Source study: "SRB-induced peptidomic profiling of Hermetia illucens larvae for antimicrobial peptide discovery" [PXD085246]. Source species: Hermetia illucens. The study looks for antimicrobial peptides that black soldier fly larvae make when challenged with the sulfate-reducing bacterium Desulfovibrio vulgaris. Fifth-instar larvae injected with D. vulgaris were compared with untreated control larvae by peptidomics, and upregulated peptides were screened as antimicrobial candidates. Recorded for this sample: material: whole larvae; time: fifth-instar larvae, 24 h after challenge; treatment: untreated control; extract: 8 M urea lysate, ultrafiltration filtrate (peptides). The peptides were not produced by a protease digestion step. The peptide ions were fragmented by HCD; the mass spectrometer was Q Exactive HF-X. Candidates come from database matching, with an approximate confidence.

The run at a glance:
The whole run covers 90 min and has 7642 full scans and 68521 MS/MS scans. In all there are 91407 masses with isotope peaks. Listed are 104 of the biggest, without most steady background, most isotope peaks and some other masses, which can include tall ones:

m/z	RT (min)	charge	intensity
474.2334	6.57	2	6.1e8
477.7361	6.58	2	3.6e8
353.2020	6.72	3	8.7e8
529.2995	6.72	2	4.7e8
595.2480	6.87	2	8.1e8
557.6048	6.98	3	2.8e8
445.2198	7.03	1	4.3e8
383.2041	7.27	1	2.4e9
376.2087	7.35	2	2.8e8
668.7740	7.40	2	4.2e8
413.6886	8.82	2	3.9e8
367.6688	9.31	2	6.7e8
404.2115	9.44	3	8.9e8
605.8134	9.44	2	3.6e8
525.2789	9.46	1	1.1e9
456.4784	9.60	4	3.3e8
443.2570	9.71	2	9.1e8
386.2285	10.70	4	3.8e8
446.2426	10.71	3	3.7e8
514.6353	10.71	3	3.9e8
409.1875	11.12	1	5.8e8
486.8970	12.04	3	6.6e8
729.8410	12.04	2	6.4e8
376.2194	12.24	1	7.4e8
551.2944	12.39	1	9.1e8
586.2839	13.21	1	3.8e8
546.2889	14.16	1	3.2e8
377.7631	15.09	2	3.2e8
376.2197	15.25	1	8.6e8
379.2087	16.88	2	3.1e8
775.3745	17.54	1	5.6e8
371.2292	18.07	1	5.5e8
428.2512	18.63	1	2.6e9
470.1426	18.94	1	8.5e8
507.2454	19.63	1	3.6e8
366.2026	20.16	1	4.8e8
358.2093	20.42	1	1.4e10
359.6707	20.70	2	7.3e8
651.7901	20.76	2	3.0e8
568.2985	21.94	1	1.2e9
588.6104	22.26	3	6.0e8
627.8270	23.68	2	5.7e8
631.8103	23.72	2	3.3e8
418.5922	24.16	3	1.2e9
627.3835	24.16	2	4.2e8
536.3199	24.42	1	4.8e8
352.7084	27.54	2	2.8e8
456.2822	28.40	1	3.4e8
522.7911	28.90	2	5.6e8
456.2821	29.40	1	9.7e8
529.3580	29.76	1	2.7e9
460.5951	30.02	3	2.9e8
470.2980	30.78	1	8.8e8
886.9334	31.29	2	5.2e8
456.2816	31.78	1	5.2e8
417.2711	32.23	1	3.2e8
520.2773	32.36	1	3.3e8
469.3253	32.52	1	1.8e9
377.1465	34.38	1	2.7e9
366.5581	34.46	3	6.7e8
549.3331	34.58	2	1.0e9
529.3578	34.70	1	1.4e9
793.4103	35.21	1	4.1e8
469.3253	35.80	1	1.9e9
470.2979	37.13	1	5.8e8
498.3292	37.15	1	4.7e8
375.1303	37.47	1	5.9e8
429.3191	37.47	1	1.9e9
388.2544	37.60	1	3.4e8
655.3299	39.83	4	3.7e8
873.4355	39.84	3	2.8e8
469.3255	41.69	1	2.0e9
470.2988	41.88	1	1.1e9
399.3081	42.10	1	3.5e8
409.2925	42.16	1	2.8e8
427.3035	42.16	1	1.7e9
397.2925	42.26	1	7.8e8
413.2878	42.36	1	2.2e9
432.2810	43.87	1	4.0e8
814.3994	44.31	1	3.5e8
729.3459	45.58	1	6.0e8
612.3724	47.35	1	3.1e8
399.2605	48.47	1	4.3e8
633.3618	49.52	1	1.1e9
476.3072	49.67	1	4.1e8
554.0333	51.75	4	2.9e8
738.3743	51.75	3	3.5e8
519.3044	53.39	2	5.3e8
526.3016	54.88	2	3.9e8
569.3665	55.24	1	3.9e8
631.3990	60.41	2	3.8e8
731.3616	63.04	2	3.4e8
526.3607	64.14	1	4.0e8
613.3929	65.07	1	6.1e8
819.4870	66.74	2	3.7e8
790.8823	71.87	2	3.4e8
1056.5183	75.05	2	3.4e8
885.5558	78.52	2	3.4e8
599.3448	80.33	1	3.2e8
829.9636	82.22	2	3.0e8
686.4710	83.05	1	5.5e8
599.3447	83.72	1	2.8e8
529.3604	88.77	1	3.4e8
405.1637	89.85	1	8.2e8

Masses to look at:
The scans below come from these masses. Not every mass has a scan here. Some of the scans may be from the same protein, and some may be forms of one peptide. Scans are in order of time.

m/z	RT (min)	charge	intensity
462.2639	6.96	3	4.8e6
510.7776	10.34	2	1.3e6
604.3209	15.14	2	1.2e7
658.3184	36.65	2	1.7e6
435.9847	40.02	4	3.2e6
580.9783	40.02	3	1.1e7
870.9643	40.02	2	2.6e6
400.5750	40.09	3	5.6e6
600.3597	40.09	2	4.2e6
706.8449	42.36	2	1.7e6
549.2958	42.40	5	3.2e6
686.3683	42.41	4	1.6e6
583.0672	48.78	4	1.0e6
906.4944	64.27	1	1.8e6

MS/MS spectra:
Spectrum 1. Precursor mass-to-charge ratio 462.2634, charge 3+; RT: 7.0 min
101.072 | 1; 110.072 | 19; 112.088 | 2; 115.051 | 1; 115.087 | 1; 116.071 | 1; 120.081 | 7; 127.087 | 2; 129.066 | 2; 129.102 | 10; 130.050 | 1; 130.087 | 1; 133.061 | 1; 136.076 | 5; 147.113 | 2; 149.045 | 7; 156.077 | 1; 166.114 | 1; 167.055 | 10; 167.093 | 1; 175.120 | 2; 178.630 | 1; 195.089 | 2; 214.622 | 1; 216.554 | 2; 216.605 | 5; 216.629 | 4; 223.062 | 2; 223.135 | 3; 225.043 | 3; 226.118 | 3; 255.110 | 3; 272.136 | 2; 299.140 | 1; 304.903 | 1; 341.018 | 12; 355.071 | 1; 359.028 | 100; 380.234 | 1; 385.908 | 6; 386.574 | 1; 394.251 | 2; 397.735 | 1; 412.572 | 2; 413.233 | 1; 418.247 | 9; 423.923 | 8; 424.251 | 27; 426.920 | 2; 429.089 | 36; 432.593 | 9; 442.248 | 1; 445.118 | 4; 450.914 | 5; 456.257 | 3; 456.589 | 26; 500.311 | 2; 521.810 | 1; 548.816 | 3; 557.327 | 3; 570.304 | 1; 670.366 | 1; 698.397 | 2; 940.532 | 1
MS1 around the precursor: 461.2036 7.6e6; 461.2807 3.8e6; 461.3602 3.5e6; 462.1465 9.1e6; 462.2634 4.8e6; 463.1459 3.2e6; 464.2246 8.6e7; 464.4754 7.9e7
Match: DRAINKLERRN (90%)
Identified fragments: 133.061 is y1, 223.135 is y3²⁺, 521.810 is y8²⁺, 557.327 is y9²⁺, 423.923 is y10³⁺, 272.136 is b2, 456.257 is b4, 570.304 is b5, 698.397 is b6, 548.816 is b9²⁺, 115.051 is y1-H2O, 214.622 is y3-NH3²⁺, 670.366 is y5-NH3, 255.110 is b2-NH3, 397.735 is b7-NH3²⁺, 456.589 is prec-NH3³⁺, 112.088 is immonium R-NH3

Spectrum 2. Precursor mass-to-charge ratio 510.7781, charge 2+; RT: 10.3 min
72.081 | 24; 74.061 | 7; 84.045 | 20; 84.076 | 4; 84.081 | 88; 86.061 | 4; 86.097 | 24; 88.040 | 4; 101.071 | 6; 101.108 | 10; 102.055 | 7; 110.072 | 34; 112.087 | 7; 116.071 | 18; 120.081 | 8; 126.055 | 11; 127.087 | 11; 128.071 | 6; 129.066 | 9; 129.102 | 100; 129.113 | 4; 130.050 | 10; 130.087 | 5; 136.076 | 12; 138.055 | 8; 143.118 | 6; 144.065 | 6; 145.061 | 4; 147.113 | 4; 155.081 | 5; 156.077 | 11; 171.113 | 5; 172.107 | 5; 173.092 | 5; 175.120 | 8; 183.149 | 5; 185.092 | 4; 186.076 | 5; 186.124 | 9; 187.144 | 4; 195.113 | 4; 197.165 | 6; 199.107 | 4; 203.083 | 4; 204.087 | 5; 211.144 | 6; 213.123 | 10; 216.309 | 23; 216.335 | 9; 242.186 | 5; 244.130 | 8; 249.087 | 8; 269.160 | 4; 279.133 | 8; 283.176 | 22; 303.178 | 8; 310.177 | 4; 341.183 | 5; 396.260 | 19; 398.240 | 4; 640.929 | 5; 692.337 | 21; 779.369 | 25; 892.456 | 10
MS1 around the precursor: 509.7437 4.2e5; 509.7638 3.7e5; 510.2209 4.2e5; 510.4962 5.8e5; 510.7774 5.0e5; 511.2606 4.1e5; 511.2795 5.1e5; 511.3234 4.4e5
Match: KLSPYEQR (90%)
Identified fragments: 175.120 is y1, 303.178 is y2, 692.337 is y5, 779.369 is y6, 892.456 is y7, 242.186 is b2, 101.108 is a1, 84.045 is immonium E-H2O, 84.081 is immonium K-NH3, 86.097 is immonium L/I, 101.071 is immonium Q, 102.055 is immonium E, 112.087 is immonium R-NH3, 129.113 is immonium R, 136.076 is immonium Y

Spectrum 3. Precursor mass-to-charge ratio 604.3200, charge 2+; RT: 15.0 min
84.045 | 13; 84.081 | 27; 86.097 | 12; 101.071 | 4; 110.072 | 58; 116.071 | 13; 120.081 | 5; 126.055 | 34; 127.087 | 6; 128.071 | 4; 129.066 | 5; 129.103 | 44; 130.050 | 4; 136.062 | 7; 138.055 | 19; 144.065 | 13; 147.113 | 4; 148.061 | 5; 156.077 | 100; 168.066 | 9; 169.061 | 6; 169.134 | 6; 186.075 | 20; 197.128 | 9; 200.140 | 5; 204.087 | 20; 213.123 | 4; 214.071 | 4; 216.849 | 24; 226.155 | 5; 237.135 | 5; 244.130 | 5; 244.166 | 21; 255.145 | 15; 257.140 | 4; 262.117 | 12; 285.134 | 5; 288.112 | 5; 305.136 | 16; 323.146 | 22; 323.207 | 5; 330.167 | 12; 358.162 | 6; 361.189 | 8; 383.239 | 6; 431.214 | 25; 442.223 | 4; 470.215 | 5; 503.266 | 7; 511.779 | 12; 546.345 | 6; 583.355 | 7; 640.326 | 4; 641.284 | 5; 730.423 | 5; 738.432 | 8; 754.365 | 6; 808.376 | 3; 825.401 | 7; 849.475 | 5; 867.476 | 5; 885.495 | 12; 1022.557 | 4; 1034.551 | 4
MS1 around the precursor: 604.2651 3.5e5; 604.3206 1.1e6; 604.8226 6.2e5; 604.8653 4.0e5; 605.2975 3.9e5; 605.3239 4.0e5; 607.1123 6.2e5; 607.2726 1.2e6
Match: GQHFGNLAKVH (99%)
Identified fragments: 156.077 is y1, 255.145 is y2, 383.239 is y3, 738.432 is y7, 885.495 is y8, 1022.557 is y9, 511.779 is y9²⁺, 323.146 is b3, 470.215 is b4, 641.284 is b6, 754.365 is b7, 825.401 is b8, 237.135 is y2-H2O, 503.266 is y9-NH3²⁺, 169.061 is b2-NH3, 305.136 is b3-H2O, 808.376 is b8-NH3, 1034.551 is b10-H2O, 442.223 is a4, 200.140 is int AK, 257.140 is int HF-CO, 285.134 is int HF, 84.045 is immonium Q-NH3, 84.081 is immonium K-NH3, 86.097 is immonium L/I, 101.071 is immonium Q, 110.072 is immonium H, 120.081 is immonium F

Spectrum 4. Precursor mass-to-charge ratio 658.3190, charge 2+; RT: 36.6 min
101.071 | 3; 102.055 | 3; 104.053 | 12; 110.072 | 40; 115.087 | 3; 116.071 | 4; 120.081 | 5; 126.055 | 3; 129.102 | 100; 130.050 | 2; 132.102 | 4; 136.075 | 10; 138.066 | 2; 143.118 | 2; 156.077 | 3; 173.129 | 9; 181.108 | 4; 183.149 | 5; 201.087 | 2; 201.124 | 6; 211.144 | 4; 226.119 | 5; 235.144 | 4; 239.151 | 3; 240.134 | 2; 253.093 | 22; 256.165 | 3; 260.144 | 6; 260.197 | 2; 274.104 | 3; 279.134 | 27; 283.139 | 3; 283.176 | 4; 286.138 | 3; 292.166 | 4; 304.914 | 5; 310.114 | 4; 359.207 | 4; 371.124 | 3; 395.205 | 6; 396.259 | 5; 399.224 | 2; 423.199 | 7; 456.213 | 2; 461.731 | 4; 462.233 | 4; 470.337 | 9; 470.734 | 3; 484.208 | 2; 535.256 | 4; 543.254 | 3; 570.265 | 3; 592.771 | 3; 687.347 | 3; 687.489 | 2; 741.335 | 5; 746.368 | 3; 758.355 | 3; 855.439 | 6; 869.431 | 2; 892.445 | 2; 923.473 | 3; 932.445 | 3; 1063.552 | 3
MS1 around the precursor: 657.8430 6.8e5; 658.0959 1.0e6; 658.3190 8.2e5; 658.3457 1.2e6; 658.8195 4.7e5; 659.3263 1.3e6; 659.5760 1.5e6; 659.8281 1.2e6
Match: HDGIFGNKAEDL (99%)
Identified fragments: 132.102 is y1, 746.368 is y7, 1063.552 is y10, 253.093 is b2, 310.114 is b3, 423.199 is b4, 570.265 is b5, 741.335 is b7, 869.431 is b8, 470.734 is b9²⁺, 535.256 is b10²⁺, 592.771 is b11²⁺, 461.731 is b9-H2O²⁺, 395.205 is a4, 286.138 is int DGI, 102.055 is immonium E, 110.072 is immonium H, 120.081 is immonium F, 462.233 is b9-H2O²⁺+i

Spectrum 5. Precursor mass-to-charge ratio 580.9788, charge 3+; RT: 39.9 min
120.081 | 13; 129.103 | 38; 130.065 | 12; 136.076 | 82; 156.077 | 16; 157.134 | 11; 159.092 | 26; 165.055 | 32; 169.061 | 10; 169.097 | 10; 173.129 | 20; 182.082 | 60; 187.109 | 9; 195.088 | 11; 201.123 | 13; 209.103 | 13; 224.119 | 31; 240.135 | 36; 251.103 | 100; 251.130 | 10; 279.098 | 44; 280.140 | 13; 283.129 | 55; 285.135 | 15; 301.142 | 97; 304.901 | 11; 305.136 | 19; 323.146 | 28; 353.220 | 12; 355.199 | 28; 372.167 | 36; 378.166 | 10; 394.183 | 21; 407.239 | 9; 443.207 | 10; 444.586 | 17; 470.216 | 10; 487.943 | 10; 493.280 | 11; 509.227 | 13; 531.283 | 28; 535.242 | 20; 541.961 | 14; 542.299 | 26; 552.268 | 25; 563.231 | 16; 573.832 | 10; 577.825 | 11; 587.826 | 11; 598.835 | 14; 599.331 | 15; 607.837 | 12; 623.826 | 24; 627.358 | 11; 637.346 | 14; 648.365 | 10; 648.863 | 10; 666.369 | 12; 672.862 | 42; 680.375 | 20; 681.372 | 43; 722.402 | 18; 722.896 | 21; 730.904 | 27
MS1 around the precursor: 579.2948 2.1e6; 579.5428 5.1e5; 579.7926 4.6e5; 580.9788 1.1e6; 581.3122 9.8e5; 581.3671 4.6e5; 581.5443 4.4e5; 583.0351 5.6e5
Match: GQHFGNLAKVHGIVTY (90%)
Identified fragments: 182.082 is y1, 283.129 is y2, 323.146 is b3, 470.216 is b4, 623.826 is b12²⁺, 680.375 is b13²⁺, 599.331 is y11-NH3²⁺, 627.358 is y12-H2O²⁺, 169.061 is b2-NH3, 305.136 is b3-H2O, 509.227 is b5-H2O, 407.239 is int VHGI, 120.081 is immonium F, 136.076 is immonium Y

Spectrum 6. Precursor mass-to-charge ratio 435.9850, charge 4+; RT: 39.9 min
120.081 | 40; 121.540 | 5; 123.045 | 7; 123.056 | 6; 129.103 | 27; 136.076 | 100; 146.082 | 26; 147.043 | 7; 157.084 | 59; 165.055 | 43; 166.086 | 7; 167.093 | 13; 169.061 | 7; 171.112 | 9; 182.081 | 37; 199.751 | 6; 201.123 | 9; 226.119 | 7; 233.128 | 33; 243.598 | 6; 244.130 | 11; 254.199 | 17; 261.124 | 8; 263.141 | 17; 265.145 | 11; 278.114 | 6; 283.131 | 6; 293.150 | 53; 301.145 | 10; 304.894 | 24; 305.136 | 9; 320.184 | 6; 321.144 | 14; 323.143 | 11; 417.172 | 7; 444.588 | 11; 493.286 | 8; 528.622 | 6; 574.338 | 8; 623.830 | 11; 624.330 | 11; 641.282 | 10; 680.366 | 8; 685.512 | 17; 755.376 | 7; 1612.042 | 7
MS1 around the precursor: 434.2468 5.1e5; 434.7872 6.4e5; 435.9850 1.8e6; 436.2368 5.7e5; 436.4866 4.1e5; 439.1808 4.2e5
Same neutral mass as scan 5, in a different charge state and at about the same time. Shared peaks include that scan's b3, b12²⁺, b13²⁺, y1 and y2.
Match: GQHFGNLAKVHGIVTY (90%)
Identified fragments: 182.081 is y1, 283.131 is y2, 323.143 is b3, 641.282 is b6, 321.144 is b6²⁺, 623.830 is b12²⁺, 680.366 is b13²⁺, 169.061 is b2-NH3, 305.136 is b3-H2O, 120.081 is immonium F, 136.076 is immonium Y, 624.330 is b12²⁺+i

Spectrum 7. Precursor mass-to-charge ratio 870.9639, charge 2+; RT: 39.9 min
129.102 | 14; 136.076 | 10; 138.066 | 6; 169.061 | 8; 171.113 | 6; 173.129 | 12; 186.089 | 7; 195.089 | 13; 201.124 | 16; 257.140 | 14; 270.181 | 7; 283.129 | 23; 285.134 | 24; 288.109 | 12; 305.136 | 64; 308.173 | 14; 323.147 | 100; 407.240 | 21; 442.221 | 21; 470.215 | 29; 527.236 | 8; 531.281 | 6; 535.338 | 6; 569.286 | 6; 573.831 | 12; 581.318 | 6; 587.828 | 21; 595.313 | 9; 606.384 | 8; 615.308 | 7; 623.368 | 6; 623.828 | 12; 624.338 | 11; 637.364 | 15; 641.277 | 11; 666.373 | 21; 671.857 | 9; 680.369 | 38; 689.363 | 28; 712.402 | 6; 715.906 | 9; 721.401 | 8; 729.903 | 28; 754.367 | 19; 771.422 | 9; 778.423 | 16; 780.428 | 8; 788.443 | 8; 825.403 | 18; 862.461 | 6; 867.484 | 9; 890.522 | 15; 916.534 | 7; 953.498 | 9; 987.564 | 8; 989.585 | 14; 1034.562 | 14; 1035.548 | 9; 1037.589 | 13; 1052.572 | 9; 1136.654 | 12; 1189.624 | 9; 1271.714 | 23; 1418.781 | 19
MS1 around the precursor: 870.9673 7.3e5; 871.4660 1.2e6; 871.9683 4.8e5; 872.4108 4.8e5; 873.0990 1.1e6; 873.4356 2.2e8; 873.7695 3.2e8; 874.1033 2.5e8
The same neutral mass as scan 5, in a different charge state and at about the same time. The peaks in common include scan 5's b3, b4, b12²⁺, b13²⁺ and y2.
Match: GQHFGNLAKVHGIVTY (99%)
Identified fragments: 283.129 is y2, 689.363 is y6, 916.534 is y8, 987.564 is y9, 1271.714 is y12, 1418.781 is y13, 778.423 is y14²⁺, 186.089 is b2, 323.147 is b3, 470.215 is b4, 527.236 is b5, 641.277 is b6, 754.367 is b7, 825.403 is b8, 953.498 is b9, 1052.572 is b10, 1189.624 is b11, 595.313 is b11²⁺, 623.828 is b12²⁺, 680.369 is b13²⁺, 729.903 is b14²⁺, 780.428 is b15²⁺, 169.061 is b2-NH3, 305.136 is b3-H2O, 1034.562 is b10-H2O, 1035.548 is b10-NH3, 615.308 is b12-NH3²⁺, 671.857 is b13-NH3²⁺, 771.422 is b15-H2O²⁺, 442.221 is a4, 171.113 is int GI, 173.129 is int VT-CO, 195.089 is int HG, 201.124 is int VT, 257.140 is int HF-CO, 270.181 is int GIV, 285.134 is int HF, 308.173 is int HGI, 407.240 is int VHGI, 136.076 is immonium Y

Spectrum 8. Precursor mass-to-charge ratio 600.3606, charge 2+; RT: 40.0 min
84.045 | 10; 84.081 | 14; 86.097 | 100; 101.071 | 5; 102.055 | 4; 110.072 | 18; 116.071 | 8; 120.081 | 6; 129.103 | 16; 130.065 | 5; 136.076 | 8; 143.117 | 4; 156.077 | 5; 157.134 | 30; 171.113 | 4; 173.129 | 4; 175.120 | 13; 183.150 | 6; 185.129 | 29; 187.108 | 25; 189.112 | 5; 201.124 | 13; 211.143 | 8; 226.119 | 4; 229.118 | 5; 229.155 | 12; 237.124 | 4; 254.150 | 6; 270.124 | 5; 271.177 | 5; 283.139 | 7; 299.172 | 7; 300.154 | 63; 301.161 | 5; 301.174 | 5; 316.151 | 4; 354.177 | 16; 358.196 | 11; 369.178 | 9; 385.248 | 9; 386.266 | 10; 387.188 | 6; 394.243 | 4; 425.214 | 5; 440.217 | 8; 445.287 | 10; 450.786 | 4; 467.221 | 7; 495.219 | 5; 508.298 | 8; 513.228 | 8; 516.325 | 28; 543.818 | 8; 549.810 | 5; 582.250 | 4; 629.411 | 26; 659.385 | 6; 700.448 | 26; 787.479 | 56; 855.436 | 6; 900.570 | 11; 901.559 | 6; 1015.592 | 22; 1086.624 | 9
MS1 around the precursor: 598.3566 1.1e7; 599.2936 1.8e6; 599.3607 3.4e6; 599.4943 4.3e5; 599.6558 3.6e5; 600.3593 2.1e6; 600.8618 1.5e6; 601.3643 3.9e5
Match: IADLSALAARAK (99%)
Identified fragments: 445.287 is y4, 516.325 is y5, 629.411 is y6, 700.448 is y7, 787.479 is y8, 394.243 is y8²⁺, 900.570 is y9, 450.786 is y9²⁺, 1015.592 is y10, 508.298 is y10²⁺, 1086.624 is y11, 543.818 is y11²⁺, 185.129 is b2, 300.154 is b3, 129.103 is y1-H2O, 201.124 is y2-NH3, 157.134 is a2, 229.118 is int DL, 316.151 is int DLS, 385.248 is int LSAL, 387.188 is int ADLS, 84.081 is immonium K-NH3, 86.097 is immonium L/I

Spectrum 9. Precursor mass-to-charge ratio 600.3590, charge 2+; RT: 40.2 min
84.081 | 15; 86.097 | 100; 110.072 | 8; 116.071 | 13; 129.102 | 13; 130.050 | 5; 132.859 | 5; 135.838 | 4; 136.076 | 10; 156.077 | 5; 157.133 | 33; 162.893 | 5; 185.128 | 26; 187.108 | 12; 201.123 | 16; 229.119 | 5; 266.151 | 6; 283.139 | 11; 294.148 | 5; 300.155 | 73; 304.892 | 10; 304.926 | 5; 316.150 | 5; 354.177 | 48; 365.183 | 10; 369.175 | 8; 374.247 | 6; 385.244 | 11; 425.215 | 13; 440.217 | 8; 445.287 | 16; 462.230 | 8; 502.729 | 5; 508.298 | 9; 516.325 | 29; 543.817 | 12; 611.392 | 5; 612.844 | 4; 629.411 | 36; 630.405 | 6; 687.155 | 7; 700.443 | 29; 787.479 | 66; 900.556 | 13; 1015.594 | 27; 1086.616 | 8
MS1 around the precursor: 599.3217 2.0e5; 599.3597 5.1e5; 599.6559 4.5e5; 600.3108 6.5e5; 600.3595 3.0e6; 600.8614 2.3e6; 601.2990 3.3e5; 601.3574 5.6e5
Same precursor as scan 8 and at about the same time. Recurring here: scan 8's y6, y7, y8, y9, y10, y10²⁺, y11 and y11²⁺.
Match: IADLSALAARAK (99%)
Identified fragments: 374.247 is y3, 445.287 is y4, 516.325 is y5, 629.411 is y6, 700.443 is y7, 787.479 is y8, 900.556 is y9, 1015.594 is y10, 508.298 is y10²⁺, 1086.616 is y11, 543.817 is y11²⁺, 185.128 is b2, 300.155 is b3, 129.102 is y1-H2O, 201.123 is y2-NH3, 157.133 is a2, 229.119 is int DL, 316.150 is int DLS, 385.244 is int LSAL, 84.081 is immonium K-NH3, 86.097 is immonium L/I

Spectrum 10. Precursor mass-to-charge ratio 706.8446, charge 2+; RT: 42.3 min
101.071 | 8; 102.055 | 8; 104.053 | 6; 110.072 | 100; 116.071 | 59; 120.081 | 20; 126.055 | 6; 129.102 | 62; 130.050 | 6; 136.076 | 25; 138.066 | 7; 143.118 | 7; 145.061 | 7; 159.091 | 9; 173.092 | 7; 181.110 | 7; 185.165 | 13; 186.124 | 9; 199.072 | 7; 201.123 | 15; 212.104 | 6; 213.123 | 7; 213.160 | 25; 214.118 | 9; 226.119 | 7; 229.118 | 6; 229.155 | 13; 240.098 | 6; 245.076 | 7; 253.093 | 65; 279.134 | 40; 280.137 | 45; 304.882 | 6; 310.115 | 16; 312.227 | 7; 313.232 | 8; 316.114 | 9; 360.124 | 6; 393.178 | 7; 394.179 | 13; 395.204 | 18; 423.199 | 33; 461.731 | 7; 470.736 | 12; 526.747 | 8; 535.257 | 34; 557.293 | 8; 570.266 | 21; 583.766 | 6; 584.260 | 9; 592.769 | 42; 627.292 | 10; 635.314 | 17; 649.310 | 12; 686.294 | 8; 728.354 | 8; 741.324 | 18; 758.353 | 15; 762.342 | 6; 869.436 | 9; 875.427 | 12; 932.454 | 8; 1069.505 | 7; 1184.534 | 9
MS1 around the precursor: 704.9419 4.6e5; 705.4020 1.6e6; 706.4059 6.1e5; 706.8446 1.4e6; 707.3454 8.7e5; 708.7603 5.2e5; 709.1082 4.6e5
Relative to scan 4, this peptide measures about 97.05 Da heavier. The peaks in common include that scan's b3, b4, b5, b7, b8, b9²⁺, b10²⁺ and b11²⁺. Moved by the same mass: scan 4's y1 to 229.155 (y2 here).
Match: HDGIFGNKAEDLP (99%)
Identified fragments: 116.071 is y1, 229.155 is y2, 253.093 is b2, 310.115 is b3, 423.199 is b4, 570.266 is b5, 627.292 is b6, 741.324 is b7, 869.436 is b8, 470.736 is b9²⁺, 1069.505 is b10, 535.257 is b10²⁺, 1184.534 is b11, 592.769 is b11²⁺, 649.310 is b12²⁺, 461.731 is b9-H2O²⁺, 526.747 is b10-NH3²⁺, 583.766 is b11-H2O²⁺, 584.260 is b11-NH3²⁺, 395.204 is a4, 201.123 is int DL-CO, 229.118 is int DL, 245.076 is int ED, 316.114 is int AED, 102.055 is immonium E, 110.072 is immonium H, 120.081 is immonium F

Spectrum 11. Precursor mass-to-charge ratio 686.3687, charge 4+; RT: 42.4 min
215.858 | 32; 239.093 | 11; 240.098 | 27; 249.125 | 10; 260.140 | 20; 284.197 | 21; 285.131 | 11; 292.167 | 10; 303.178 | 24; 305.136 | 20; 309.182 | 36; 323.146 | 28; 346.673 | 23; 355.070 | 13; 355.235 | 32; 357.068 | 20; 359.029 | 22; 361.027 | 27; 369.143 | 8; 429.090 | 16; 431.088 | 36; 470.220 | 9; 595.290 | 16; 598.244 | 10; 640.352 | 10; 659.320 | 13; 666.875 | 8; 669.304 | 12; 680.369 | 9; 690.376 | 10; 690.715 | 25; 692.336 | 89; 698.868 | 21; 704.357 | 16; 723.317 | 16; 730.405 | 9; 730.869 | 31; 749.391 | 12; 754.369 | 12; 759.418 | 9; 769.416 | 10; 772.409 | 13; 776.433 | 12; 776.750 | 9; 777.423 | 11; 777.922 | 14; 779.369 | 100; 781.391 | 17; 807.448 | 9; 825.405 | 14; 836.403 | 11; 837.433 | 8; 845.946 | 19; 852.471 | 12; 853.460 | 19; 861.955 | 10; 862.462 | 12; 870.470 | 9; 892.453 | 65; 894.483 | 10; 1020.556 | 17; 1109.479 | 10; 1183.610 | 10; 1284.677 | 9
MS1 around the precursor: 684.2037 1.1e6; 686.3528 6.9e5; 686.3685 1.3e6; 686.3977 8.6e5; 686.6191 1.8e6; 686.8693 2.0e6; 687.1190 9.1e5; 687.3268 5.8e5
Compared with scan 5, the neutral mass is about 1001.53 Da heavier. Shared peaks include that scan's b3, b4 and b13²⁺. Shifted by that mass: that scan's y1 to 1183.610 (y9 here), y2 to 1284.677 (y10 here).
Match: GQHFGNLAKVHGIVTYKLSPYEQR (99%)
Identified fragments: 303.178 is y2, 595.290 is y4, 692.336 is y5, 346.673 is y5²⁺, 779.369 is y6, 892.453 is y7, 1020.556 is y8, 1183.610 is y9, 1284.677 is y10, 777.423 is y13²⁺, 845.946 is y14²⁺, 807.448 is y21³⁺, 323.146 is b3, 470.220 is b4, 754.369 is b7, 825.405 is b8, 680.369 is b13²⁺, 861.955 is b16²⁺, 837.433 is y14-NH3²⁺, 305.136 is b3-H2O, 853.460 is b16-NH3²⁺, 292.167 is int YK, 777.922 is y13²⁺+i, 862.462 is b16²⁺+i

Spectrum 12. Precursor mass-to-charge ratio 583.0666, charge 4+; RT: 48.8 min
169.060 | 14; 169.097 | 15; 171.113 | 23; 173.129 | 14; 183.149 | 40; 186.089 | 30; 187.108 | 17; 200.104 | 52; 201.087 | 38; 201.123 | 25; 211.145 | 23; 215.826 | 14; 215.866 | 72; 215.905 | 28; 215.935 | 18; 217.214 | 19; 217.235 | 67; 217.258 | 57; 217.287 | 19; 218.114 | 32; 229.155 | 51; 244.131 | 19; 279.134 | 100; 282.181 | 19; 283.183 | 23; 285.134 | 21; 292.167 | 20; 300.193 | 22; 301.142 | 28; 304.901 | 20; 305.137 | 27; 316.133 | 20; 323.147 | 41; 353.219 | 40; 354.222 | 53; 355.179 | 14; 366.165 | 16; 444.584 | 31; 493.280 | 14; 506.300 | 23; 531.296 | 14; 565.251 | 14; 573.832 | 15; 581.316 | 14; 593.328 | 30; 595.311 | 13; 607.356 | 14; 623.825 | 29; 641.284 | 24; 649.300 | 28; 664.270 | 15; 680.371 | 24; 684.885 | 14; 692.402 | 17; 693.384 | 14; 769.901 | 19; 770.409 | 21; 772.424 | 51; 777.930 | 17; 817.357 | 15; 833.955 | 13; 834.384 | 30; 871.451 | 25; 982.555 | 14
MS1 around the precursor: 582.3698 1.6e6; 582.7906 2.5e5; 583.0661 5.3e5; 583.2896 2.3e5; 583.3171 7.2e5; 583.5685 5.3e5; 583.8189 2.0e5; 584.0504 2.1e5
Relative to scan 11, the neutral mass is about 413.21 Da lighter. The peaks in common include scan 11's b3 and b13²⁺. Shifted by that mass: scan 11's y5 to 279.134 (y2 here), y6 to 366.165 (y3 here), y8 to 607.356 (y5 here), y9 to 770.409 (y6 here), y10 to 871.451 (y7 here).
Match: GQHFGNLAKVHGIVTYKLSPY (99%)
Identified fragments: 279.134 is y2, 366.165 is y3, 607.356 is y5, 770.409 is y6, 871.451 is y7, 186.089 is b2, 323.147 is b3, 641.284 is b6, 595.311 is b11²⁺, 623.825 is b12²⁺, 680.371 is b13²⁺, 982.555 is b18²⁺, 169.060 is b2-NH3, 305.137 is b3-H2O, 506.300 is int TYKL

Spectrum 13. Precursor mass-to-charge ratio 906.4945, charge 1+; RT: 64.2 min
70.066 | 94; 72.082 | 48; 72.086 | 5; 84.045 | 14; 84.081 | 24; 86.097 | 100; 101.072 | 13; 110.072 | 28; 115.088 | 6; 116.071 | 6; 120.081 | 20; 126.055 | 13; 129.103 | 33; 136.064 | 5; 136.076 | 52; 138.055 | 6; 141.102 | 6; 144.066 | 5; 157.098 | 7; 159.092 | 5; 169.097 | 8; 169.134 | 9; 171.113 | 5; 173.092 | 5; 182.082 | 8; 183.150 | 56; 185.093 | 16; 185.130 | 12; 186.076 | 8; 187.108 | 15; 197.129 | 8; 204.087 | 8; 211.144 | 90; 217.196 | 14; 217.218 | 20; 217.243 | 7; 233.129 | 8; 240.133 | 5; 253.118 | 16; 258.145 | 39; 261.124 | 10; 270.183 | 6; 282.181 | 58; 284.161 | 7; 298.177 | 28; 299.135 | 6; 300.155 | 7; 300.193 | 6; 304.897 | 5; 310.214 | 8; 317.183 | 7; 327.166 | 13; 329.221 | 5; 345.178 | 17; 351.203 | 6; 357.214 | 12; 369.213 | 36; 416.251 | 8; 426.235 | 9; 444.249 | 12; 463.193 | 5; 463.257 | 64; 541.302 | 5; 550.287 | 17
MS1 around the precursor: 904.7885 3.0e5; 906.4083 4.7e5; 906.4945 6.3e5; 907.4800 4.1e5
Match: KDISPLFS (85%); or SAVVSYLPA (10%)
Different peptides fit this precursor.
Identified fragments (first sequence): 253.118 is y2, 463.257 is y4, 550.287 is y5, 357.214 is b3, 444.249 is b4, 541.302 is b5, 426.235 is b4-H2O, 329.221 is a3, 416.251 is a4, 298.177 is int ISP, 70.066 is immonium P, 84.081 is immonium K-NH3, 86.097 is immonium L/I, 120.081 is immonium F

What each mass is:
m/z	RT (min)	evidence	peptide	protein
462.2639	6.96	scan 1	DRAINKLERRN	Uncharacterized protein (A0A7R8UY81)
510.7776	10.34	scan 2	KLSPYEQR	Cytochrome b-c1 complex subunit 8 (A0A7R8YT69)
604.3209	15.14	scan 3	GQHFGNLAKVH	Cytochrome b-c1 complex subunit 8 (A0A7R8YT69)
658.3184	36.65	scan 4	HDGIFGNKAEDL	Uncharacterized protein (A0A7R8UY81)
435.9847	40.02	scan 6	GQHFGNLAKVHGIVTY	Cytochrome b-c1 complex subunit 8 (A0A7R8YT69)
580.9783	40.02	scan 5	GQHFGNLAKVHGIVTY	Cytochrome b-c1 complex subunit 8 (A0A7R8YT69)
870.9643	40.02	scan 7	GQHFGNLAKVHGIVTY	Cytochrome b-c1 complex subunit 8 (A0A7R8YT69)
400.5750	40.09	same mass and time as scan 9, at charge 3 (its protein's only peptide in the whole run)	IADLSALAARAK	ATP synthase subunit b (A0A7R8UNR4) (rests on one peptide)
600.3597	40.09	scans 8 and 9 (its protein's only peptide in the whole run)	IADLSALAARAK	ATP synthase subunit b (A0A7R8UNR4) (rests on one peptide)
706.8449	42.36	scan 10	HDGIFGNKAEDLP	Uncharacterized protein (A0A7R8UY81)
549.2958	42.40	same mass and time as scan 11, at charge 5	GQHFGNLAKVHGIVTYKLSPYEQR	Cytochrome b-c1 complex subunit 8 (A0A7R8YT69)
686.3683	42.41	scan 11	GQHFGNLAKVHGIVTYKLSPYEQR	Cytochrome b-c1 complex subunit 8 (A0A7R8YT69)
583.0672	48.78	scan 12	GQHFGNLAKVHGIVTYKLSPY	Cytochrome b-c1 complex subunit 8 (A0A7R8YT69)
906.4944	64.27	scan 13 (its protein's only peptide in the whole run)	KDISPLFS	Phosphorylase b kinase regulatory subunit (A0A7R8USS0) (rests on one peptide)

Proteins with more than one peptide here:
- Scans 1, 4 and 10: 3 peptides of Uncharacterized protein (HERILL_LOCUS11905, A0A7R8UY81). These scans cover residues 219-231 and 454-464 of its 464 residues.
- Scans 2, 3, 5, 6, 7, 11 and 12: 5 peptides of Cytochrome b-c1 complex subunit 8 (HERILL_LOCUS4483, A0A7R8YT69). These scans cover residues 9-32 of its 89 residues.